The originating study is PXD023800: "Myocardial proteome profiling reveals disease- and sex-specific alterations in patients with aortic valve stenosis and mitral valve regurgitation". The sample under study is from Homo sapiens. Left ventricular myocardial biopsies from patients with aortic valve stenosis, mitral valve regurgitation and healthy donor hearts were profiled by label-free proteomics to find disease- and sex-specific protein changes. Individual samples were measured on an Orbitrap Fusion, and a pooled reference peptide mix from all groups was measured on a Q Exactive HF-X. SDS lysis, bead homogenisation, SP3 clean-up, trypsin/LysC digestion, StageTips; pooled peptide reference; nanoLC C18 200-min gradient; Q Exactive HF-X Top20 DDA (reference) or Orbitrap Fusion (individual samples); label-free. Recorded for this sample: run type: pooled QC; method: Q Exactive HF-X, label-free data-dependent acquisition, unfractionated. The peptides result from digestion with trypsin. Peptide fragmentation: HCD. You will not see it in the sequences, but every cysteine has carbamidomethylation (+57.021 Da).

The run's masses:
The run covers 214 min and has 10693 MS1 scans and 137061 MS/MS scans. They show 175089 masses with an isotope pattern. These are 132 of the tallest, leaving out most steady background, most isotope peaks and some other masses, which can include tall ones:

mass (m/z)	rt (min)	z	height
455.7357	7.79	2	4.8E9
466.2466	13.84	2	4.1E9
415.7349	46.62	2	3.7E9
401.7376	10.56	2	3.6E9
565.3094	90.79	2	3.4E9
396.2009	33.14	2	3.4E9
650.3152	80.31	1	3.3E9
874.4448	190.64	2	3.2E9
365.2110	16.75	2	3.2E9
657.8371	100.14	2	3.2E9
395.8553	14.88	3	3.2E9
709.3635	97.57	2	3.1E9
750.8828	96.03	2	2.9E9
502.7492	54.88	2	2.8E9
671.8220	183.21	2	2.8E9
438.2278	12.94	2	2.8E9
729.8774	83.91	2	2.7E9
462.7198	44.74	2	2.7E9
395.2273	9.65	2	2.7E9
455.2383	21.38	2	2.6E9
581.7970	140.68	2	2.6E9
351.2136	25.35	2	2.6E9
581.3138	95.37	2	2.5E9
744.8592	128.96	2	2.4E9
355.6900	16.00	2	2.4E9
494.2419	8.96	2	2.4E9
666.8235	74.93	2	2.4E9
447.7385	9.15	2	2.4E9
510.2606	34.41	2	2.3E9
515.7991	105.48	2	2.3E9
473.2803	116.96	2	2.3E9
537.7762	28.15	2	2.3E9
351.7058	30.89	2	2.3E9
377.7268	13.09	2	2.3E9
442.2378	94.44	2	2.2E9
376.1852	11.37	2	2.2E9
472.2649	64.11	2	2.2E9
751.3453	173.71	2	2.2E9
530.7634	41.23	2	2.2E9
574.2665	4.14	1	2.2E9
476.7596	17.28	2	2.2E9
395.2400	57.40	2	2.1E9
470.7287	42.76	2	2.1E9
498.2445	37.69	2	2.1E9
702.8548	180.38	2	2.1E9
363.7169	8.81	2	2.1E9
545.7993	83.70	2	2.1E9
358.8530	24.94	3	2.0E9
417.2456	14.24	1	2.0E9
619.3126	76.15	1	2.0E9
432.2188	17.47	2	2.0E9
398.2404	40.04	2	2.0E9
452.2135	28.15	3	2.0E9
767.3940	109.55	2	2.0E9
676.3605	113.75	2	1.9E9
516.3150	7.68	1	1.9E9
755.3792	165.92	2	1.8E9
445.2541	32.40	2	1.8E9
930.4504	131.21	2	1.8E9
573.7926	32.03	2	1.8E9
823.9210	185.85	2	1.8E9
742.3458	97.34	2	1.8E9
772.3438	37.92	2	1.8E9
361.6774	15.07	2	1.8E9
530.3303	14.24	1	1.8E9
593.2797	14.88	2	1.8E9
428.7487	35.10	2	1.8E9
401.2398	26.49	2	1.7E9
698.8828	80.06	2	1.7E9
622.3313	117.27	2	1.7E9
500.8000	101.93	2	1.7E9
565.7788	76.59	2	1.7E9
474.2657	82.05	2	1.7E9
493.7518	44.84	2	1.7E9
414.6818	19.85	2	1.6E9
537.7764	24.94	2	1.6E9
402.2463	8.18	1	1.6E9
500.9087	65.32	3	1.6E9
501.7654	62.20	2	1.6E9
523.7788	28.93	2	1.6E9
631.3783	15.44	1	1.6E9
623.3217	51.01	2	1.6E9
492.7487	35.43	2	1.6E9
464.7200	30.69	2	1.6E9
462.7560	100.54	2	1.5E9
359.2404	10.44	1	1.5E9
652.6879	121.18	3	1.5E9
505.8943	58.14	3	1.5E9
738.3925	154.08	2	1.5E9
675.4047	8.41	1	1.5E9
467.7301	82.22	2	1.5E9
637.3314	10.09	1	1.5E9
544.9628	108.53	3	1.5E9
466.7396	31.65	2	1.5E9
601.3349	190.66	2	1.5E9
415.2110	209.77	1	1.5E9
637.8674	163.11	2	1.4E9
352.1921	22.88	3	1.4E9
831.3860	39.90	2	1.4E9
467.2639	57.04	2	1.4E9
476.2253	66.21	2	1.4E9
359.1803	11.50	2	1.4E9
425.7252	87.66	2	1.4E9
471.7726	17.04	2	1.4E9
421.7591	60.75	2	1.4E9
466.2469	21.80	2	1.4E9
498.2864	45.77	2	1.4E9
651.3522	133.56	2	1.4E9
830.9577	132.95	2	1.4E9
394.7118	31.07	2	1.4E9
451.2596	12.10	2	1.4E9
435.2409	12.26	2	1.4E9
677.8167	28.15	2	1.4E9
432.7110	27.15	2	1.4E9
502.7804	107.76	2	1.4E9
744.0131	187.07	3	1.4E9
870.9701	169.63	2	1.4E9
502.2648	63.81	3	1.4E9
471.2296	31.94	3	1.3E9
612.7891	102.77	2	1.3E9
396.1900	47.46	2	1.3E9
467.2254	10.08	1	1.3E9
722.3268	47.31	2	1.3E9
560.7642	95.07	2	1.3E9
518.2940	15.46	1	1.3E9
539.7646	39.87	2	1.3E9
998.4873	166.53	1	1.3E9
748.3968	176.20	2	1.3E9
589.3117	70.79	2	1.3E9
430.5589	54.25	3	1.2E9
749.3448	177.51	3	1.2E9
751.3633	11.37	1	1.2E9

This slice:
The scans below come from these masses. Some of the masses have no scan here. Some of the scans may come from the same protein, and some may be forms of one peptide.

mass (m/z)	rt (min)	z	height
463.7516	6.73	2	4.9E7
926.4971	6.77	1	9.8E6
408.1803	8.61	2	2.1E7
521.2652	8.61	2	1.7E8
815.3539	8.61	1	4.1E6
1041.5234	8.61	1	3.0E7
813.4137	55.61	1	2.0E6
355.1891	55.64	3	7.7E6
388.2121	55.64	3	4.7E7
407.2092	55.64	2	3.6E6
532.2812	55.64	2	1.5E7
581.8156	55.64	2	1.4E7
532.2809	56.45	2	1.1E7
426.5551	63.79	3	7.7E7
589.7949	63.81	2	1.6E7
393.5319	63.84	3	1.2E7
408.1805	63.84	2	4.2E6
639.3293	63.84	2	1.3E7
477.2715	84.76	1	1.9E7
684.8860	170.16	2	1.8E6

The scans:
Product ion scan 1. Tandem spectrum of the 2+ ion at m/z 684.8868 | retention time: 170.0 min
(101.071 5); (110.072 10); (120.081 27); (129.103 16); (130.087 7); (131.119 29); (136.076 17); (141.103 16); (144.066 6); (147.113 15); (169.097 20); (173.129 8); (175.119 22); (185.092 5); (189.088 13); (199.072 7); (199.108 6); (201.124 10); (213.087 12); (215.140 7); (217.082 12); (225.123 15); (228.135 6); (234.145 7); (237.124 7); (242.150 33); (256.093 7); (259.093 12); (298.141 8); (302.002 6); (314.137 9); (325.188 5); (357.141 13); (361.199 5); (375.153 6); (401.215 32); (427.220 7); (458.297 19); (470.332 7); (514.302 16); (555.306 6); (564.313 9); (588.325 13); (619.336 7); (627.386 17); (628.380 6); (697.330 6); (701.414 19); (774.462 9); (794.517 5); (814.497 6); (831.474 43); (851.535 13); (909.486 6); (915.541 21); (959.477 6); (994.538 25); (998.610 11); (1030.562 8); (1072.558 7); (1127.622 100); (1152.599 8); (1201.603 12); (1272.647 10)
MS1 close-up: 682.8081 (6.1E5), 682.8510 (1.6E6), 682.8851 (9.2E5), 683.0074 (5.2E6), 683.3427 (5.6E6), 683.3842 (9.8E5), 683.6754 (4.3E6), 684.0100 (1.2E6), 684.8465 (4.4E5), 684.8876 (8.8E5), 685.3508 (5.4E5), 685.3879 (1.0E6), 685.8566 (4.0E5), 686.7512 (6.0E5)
Interpreted peaks:
175.119 y1 +R
361.199 y2 +W
588.325 y4 +QV
701.414 y5 +I
814.497 y6 +I
915.541 y7 +T
1030.562 y8 +D
1127.622 y9 +P
564.313 y9++
242.150 b2 +IQ
555.306 y9-H2O++
619.336 y10-H2O++
225.123 b2-NH3
314.137 internal PDT
427.220 internal PDTI
101.071 imm Q
Peptide call: IQPDTIIQVWR
Confidence in the match: 99%
Competing matches: none close

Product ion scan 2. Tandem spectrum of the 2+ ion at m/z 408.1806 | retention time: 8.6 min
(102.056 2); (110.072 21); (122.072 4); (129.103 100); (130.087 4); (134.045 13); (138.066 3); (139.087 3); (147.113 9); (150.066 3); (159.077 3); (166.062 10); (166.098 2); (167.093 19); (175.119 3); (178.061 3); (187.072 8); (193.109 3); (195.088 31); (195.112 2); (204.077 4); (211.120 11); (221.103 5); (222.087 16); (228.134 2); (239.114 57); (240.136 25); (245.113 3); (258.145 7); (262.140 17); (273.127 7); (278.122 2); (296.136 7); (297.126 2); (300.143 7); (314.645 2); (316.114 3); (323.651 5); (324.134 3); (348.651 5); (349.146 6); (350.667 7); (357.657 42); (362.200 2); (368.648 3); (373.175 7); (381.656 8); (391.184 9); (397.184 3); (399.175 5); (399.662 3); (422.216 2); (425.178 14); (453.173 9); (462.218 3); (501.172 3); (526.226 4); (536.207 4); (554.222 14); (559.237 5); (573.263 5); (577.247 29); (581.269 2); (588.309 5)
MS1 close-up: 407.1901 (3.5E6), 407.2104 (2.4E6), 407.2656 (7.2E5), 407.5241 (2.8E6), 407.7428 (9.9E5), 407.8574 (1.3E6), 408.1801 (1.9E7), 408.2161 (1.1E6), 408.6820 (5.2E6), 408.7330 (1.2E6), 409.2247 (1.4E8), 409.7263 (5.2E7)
Interpreted peaks:
134.045 y1 +D
262.140 y2 +K
391.184 y3 +E
577.247 y5 +GE
357.657 y6++ +H
239.114 b2 +TH
296.136 b3 +G
425.178 b4 +E
554.222 b5 +E
245.113 y2-NH3
373.175 y3-H2O
559.237 y5-H2O
348.651 y6-H2O++
349.146 y6-NH3++
221.103 b2-H2O
278.122 b3-H2O
536.207 b5-H2O
211.120 a2
397.184 a4
526.226 a5
399.175 precursor-H2O++
159.077 internal GE-CO
167.093 internal HG-CO
187.072 internal GE
195.088 internal HG
240.136 internal EK-H2O
258.145 internal EK
316.114 internal GEE
453.173 internal HGEE
102.056 imm E
110.072 imm H
Peptide call: THGEEKD
Confidence in the match: 99%
Competing matches: none close

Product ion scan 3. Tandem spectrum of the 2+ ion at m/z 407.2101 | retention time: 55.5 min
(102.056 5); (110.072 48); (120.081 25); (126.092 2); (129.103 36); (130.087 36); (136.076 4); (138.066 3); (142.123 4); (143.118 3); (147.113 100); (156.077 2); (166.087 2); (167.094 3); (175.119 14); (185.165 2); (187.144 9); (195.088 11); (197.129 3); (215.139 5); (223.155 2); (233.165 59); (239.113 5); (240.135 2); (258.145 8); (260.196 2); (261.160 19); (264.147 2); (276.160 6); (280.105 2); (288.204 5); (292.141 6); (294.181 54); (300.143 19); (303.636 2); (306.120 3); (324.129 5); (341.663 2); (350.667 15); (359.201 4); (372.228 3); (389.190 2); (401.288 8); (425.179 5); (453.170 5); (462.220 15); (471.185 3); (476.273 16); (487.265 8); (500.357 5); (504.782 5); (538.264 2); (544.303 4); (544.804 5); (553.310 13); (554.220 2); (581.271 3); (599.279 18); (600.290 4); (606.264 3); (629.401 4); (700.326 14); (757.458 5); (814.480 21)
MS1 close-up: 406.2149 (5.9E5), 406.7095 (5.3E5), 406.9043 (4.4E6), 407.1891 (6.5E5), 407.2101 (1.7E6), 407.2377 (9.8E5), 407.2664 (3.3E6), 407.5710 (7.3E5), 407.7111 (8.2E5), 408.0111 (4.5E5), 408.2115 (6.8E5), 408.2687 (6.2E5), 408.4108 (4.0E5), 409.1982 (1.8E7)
Interpreted peaks:
147.113 y1 +K
462.220 y4 +GEE
599.279 y5 +H
300.143 y5++
700.326 y6 +T
350.667 y6++
215.139 b2 +IT
538.264 b5 +HGE
129.103 y1-H2O
130.087 y1-NH3
258.145 y2-H2O
581.271 y5-H2O
341.663 y6-H2O++
197.129 b2-H2O
187.144 a2
167.094 internal HG-CO
195.088 internal HG
239.113 internal TH
306.120 internal HGE-H2O
324.129 internal HGE
425.179 internal THGE
453.170 internal HGEE
102.056 imm E
110.072 imm H
Peptide call: ITHGEEK
Confidence in the match: 99%
Competing matches: none close

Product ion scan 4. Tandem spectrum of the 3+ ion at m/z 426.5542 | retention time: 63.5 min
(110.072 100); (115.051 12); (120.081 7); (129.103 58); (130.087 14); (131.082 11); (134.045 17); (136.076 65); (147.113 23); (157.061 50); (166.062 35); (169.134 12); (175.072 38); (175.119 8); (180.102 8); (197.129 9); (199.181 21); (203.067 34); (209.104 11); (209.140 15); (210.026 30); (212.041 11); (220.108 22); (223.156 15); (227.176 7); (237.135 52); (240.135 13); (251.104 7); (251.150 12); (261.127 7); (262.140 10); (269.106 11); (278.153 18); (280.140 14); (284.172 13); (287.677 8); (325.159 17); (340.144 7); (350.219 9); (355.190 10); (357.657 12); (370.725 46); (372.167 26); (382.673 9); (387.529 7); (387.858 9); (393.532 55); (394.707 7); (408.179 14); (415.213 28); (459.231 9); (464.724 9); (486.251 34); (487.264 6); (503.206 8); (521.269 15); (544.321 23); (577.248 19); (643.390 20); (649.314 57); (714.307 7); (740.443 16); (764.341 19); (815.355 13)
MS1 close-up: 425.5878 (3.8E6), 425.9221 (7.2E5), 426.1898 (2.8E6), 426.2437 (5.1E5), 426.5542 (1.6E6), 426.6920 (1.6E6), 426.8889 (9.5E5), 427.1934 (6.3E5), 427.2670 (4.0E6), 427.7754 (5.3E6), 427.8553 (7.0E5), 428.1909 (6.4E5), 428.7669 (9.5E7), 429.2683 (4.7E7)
Compared with scan 2, this peptide measures about 462.29 Da heavier. The peaks in common include scan 2's y1, y2, y5 and y6++.
Interpreted peaks:
134.045 y1 +D
262.140 y2 +K
577.248 y5 +GEE
714.307 y6 +H
357.657 y6++
815.355 y7 +T
408.179 y7++
464.724 y8++ +I
521.269 y9++ +I
393.532 y10+++ +H
237.135 b2 +VH
350.219 b3 +I
209.140 a2
110.072 imm H
Peptide call: VHIITHGEEKD
Confidence in the match: 99%
Competing matches: none close

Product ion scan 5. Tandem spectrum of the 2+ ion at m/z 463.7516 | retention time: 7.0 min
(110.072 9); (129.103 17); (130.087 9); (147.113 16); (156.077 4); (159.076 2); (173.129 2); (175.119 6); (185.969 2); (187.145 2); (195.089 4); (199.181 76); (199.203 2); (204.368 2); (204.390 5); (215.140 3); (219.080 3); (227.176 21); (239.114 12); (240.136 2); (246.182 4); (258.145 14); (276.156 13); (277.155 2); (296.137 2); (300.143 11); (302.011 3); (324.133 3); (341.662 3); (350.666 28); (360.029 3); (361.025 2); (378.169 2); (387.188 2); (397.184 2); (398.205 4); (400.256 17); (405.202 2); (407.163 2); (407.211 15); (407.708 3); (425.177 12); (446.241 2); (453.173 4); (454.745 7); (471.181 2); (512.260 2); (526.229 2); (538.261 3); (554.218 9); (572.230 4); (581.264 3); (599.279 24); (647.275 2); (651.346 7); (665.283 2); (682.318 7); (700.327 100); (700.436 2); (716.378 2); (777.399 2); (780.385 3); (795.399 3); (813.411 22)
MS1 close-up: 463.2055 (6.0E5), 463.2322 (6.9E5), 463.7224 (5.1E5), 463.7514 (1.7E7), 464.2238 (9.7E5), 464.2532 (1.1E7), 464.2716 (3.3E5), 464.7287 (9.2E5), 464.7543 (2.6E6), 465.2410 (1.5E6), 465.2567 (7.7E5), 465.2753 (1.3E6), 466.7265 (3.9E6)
Relative to scan 3, the neutral mass is about 113.08 Da heavier. The peaks in common include scan 3's y1, y5, y5++, y6 and y6++. Moved by the same mass: that scan's b5 to 651.346 (b6 here).
Interpreted peaks:
147.113 y1 +K
276.156 y2 +E
405.202 y3 +E
599.279 y5 +HG
300.143 y5++
700.327 y6 +T
350.666 y6++
813.411 y7 +I
407.211 y7++
227.176 b2 +II
651.346 b6
780.385 b7 +E
129.103 y1-H2O
130.087 y1-NH3
258.145 y2-H2O
387.188 y3-H2O
581.264 y5-H2O
682.318 y6-H2O
341.662 y6-H2O++
795.399 y7-H2O
398.205 y7-H2O++
199.181 a2
454.745 precursor-H2O++
187.145 internal IT-CO
195.089 internal HG
215.140 internal IT
239.114 internal TH
296.137 internal THG
324.133 internal HGE
425.177 internal THGE
453.173 internal HGEE
110.072 imm H
Peptide call: IITHGEEK
Confidence in the match: 99%
Competing matches: none close

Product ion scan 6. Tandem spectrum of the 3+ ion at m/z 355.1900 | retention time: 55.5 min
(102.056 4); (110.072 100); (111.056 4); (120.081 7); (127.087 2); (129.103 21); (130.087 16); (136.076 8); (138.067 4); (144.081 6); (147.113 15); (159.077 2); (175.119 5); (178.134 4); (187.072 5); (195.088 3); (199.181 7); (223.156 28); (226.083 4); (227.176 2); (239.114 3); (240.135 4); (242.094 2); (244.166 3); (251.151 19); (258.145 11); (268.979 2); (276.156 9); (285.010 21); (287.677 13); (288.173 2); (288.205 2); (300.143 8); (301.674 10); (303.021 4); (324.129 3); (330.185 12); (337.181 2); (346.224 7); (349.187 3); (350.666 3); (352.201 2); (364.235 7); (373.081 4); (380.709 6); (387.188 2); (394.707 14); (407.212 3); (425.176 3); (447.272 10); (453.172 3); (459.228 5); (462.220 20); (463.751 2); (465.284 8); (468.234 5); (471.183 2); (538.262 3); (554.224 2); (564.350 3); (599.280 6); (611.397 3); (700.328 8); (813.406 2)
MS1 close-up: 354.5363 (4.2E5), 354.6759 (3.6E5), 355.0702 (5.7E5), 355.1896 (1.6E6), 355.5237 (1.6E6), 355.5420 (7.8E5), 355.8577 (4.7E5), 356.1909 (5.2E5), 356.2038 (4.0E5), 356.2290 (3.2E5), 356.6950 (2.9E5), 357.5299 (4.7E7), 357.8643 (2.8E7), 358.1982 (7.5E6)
Compared with scan 5, the neutral mass is about 137.06 Da heavier. Recurring here: scan 5's y1, y2, y5, y5++, y6, y6++, y7 and y7++. Shifted by that mass: that scan's b2 to 364.235 (b3 here).
Interpreted peaks:
147.113 y1 +K
276.156 y2 +E
462.220 y4 +GE
599.280 y5 +H
300.143 y5++
700.328 y6 +T
350.666 y6++
813.406 y7 +I
407.212 y7++
463.751 y8++ +I
251.151 b2 +HI
364.235 b3 +I
465.284 b4 +T
301.674 b5++ +H
330.185 b6++ +G
394.707 b7++ +E
459.228 b8++ +E
129.103 y1-H2O
130.087 y1-NH3
258.145 y2-H2O
387.188 y3-H2O
346.224 b3-H2O
447.272 b4-H2O
223.156 a2
349.187 precursor-H2O+++
159.077 internal GE-CO
187.072 internal GE
195.088 internal HG
199.181 internal II-CO
227.176 internal II
239.114 internal TH
324.129 internal HGE
352.201 internal ITH
425.176 internal THGE
453.172 internal HGEE
102.056 imm E
110.072 imm H
Peptide call: HIITHGEEK
Confidence in the match: 99%
Competing matches: none close

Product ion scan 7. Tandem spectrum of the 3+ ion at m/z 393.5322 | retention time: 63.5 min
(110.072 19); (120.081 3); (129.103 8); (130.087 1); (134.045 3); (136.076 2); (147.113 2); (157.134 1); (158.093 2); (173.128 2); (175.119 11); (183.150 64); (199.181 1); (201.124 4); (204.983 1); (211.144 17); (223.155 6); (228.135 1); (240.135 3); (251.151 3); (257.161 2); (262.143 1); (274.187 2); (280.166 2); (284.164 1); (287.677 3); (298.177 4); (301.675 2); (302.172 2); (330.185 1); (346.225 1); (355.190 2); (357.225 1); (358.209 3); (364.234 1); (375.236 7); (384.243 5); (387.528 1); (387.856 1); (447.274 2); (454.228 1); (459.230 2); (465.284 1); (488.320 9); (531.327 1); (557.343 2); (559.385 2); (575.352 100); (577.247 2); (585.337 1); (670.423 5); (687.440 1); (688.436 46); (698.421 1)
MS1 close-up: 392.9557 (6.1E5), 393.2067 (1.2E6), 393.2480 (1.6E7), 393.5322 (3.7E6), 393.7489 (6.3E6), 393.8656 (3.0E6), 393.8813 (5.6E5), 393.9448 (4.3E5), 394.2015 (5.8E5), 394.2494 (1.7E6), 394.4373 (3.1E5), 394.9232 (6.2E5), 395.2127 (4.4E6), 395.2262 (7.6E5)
Relative to scan 4, this peptide measures about 99.07 Da lighter. Shared peaks include scan 4's y1, y2 and y5. Moved by the same mass: scan 4's b3 to 251.151 (b2 here).
Interpreted peaks:
134.045 y1 +D
262.143 y2 +K
577.247 y5 +GEE
251.151 b2 +HI
364.234 b3 +I
465.284 b4 +T
301.675 b5++ +H
330.185 b6++ +G
459.230 b8++ +EE
346.225 b3-H2O
447.274 b4-H2O
223.155 a2
387.528 precursor-H2O+++
387.856 precursor-NH3+++
110.072 imm H
Peptide call: HIITHGEEKD
Confidence in the match: 90%
Competing matches: none close

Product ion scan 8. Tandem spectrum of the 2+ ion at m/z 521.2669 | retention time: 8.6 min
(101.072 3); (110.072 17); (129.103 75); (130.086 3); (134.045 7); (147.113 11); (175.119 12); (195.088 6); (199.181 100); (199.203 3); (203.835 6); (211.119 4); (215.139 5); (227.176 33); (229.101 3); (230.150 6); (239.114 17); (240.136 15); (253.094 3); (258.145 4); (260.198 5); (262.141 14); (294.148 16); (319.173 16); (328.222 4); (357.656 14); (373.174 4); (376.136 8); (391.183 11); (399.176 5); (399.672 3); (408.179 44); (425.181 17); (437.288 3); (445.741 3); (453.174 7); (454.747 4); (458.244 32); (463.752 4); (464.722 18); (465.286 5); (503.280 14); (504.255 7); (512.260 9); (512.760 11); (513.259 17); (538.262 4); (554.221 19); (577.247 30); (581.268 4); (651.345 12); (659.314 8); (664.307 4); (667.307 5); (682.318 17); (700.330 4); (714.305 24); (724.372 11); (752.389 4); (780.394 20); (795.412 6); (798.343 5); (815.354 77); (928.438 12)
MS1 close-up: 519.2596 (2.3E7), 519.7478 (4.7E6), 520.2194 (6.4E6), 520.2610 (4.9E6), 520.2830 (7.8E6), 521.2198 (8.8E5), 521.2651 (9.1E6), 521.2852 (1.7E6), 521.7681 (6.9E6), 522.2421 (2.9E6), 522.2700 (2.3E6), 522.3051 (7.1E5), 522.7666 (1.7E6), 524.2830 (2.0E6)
Against scan 5, this peptide measures about 115.03 Da heavier. The peaks in common include scan 5's b2, b6 and b7. Shifted by that mass, divided by the ion's charge: scan 5's y1 to 262.141 (y2 here), y2 to 391.183 (y3 here), y5 to 714.305 (y6 here), y5++ to 357.656 (y6++ here), y6 to 815.354 (y7 here).
Interpreted peaks:
134.045 y1 +D
262.141 y2 +K
391.183 y3 +E
577.247 y5 +GE
714.305 y6 +H
357.656 y6++
815.354 y7 +T
408.179 y7++
928.438 y8 +I
464.722 y8++
227.176 b2 +II
328.222 b3 +T
465.286 b4 +H
651.345 b6 +GE
780.394 b7 +E
454.747 b8++ +K
373.174 y3-H2O
399.176 y7-H2O++
399.672 y7-NH3++
445.741 b8-H2O++
199.181 a2
437.288 a4
752.389 a7
512.260 precursor-H2O++
195.088 internal HG
211.119 internal TH-CO
215.139 internal IT
230.150 internal EK-CO
239.114 internal TH
240.136 internal EK-H2O
258.145 internal EK
425.181 internal THGE
453.174 internal HGEE
110.072 imm H
512.760 precursor-H2O++ iso1
Peptide call: IITHGEEKD
Confidence in the match: 99%
Competing matches: none close

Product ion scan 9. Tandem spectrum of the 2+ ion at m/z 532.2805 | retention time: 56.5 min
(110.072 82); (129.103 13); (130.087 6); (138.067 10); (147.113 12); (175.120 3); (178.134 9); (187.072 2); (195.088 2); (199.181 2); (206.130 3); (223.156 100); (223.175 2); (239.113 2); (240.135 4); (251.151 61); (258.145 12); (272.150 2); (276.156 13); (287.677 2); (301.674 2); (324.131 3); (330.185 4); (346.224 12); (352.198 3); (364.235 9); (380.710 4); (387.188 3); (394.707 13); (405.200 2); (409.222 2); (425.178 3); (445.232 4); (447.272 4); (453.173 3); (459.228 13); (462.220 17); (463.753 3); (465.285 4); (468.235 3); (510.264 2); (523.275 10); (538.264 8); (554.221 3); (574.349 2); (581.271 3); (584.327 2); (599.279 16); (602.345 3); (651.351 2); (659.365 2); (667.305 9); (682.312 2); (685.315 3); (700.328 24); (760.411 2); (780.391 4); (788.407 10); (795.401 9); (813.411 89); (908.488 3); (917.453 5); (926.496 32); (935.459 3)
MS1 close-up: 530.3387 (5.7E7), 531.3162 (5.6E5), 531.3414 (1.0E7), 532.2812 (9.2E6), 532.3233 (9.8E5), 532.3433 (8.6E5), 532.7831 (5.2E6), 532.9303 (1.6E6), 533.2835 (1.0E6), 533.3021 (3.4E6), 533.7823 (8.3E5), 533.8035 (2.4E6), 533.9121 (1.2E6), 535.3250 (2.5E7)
Same neutral mass as scan 6, in a different charge state. The peaks in common include scan 6's b8++, y1, y2, y4, y5, y6, y7 and y8++.
Interpreted peaks:
147.113 y1 +K
276.156 y2 +E
405.200 y3 +E
462.220 y4 +G
599.279 y5 +H
700.328 y6 +T
813.411 y7 +I
926.496 y8 +I
463.753 y8++
251.151 b2 +HI
364.235 b3 +I
465.285 b4 +T
602.345 b5 +H
301.674 b5++
659.365 b6 +G
330.185 b6++
788.407 b7 +E
394.707 b7++
917.453 b8 +E
459.228 b8++
129.103 y1-H2O
130.087 y1-NH3
258.145 y2-H2O
387.188 y3-H2O
581.271 y5-H2O
682.312 y6-H2O
795.401 y7-H2O
908.488 y8-H2O
346.224 b3-H2O
447.272 b4-H2O
584.327 b5-H2O
223.156 a2
574.349 a5
760.411 a7
523.275 precursor-H2O++
187.072 internal GE
195.088 internal HG
239.113 internal TH
324.131 internal HGE
352.198 internal ITH
409.222 internal ITHG
425.178 internal THGE
453.173 internal HGEE
110.072 imm H
Peptide call: HIITHGEEK
Confidence in the match: 99%
Competing matches: none close

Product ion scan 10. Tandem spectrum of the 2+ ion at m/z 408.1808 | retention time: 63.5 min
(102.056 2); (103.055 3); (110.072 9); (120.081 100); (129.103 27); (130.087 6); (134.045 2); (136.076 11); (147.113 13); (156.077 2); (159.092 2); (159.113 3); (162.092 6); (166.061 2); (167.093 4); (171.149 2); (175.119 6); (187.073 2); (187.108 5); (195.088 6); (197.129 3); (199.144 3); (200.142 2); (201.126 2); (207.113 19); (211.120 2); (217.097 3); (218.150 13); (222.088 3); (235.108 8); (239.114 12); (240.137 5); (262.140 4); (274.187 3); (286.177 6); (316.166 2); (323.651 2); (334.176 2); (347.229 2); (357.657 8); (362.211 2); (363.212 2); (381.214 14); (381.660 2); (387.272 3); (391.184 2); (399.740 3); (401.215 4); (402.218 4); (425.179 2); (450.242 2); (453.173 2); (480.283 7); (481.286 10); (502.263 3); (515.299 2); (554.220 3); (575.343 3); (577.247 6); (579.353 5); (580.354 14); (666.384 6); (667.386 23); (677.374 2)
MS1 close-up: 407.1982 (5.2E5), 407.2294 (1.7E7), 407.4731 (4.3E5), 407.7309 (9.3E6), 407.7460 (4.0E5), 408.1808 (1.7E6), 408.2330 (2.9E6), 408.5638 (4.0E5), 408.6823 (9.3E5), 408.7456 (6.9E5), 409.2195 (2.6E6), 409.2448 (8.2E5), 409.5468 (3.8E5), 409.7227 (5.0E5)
The same precursor as scan 2, but 55 min later. Recurring here: that scan's b2, b4, b5, y1, y2, y3, y5 and y6++.
Interpreted peaks:
134.045 y1 +D
262.140 y2 +K
391.184 y3 +E
577.247 y5 +GE
357.657 y6++ +H
239.114 b2 +TH
425.179 b4 +GE
554.220 b5 +E
211.120 a2
102.056 imm E
110.072 imm H
Peptide call: THGEEKD
Confidence in the match: 50%
Competing matches: other, probability 50%

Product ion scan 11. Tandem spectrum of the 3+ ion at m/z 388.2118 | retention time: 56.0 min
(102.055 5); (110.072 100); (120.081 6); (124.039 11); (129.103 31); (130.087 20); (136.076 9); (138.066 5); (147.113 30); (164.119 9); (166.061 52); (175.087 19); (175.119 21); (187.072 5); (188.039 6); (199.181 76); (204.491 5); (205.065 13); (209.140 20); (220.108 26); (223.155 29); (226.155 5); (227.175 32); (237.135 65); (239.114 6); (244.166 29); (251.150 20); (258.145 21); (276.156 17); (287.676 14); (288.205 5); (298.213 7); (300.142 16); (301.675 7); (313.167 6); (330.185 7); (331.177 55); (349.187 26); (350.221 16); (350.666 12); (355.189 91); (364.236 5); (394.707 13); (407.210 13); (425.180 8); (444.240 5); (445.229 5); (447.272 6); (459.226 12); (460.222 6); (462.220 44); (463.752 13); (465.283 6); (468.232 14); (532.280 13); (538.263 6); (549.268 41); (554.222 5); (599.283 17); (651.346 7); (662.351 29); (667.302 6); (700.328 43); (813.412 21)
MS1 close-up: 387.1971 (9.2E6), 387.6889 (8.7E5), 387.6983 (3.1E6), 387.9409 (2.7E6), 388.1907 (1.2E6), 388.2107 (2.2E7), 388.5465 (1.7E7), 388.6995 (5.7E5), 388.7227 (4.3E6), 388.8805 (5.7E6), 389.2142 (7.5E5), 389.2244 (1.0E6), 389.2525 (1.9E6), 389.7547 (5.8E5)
Relative to scan 6, the neutral mass is about 99.07 Da heavier. The two peak together, so the shorter may have broken off the longer in the ion source. Recurring here: scan 6's y4, y5, y5++, y6, y6++, y7, y7++ and y8++. Shifted by that mass, divided by the ion's charge: scan 6's b2 to 350.221 (b3 here), b7++ to 444.240 (b8++ here).
Interpreted peaks:
147.113 y1 +K
276.156 y2 +E
462.220 y4 +GE
599.283 y5 +H
300.142 y5++
700.328 y6 +T
350.666 y6++
813.412 y7 +I
407.210 y7++
463.752 y8++ +I
532.280 y9++ +H
355.189 y9+++
237.135 b2 +VH
350.221 b3 +I
444.240 b8++
129.103 y1-H2O
130.087 y1-NH3
258.145 y2-H2O
209.140 a2
364.236 internal HII
425.180 internal THGE
465.283 internal HIIT
102.055 imm E
110.072 imm H
Peptide call: VHIITHGEEK
Confidence in the match: 99%
Competing matches: none close

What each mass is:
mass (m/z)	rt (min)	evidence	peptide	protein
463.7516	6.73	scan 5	IITHGEEK	MYL2
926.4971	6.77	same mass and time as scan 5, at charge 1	IITHGEEK	MYL2
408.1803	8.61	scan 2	THGEEKD	MYL2 (or a close relative)
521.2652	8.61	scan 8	IITHGEEKD	MYL2
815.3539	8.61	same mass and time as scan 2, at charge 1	THGEEKD	MYL2 (or a close relative)
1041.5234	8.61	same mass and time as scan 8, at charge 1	IITHGEEKD	MYL2
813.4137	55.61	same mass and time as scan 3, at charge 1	ITHGEEK	MYL2 (or a close relative)
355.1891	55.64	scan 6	HIITHGEEK	MYL2
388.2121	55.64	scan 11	VHIITHGEEK	MYL2
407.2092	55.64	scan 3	ITHGEEK	MYL2 (or a close relative)
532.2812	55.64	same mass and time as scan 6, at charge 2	HIITHGEEK	MYL2
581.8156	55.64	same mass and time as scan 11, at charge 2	VHIITHGEEK	MYL2
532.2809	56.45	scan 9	HIITHGEEK	MYL2
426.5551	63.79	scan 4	VHIITHGEEKD	MYL2
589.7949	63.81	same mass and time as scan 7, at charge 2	HIITHGEEKD	MYL2
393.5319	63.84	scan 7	HIITHGEEKD	MYL2
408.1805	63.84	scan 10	THGEEKD (uncertain)	MYL2 (or a close relative), if the peptide is right
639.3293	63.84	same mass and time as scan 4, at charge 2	VHIITHGEEKD	MYL2
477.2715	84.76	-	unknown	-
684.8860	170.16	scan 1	IQPDTIIQVWR	HEXA

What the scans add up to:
- Scans 2, 3, 4, 5, 6, 7, 8, 9 and 11: 8 peptides of Myosin regulatory light chain 2, ventricular/cardiac muscle isoform (MYL2, P10916). These scans cover residues 156-166 of its 166 residues. 2 of the peptides could also come from a close relative. Scan 10 may belong here too.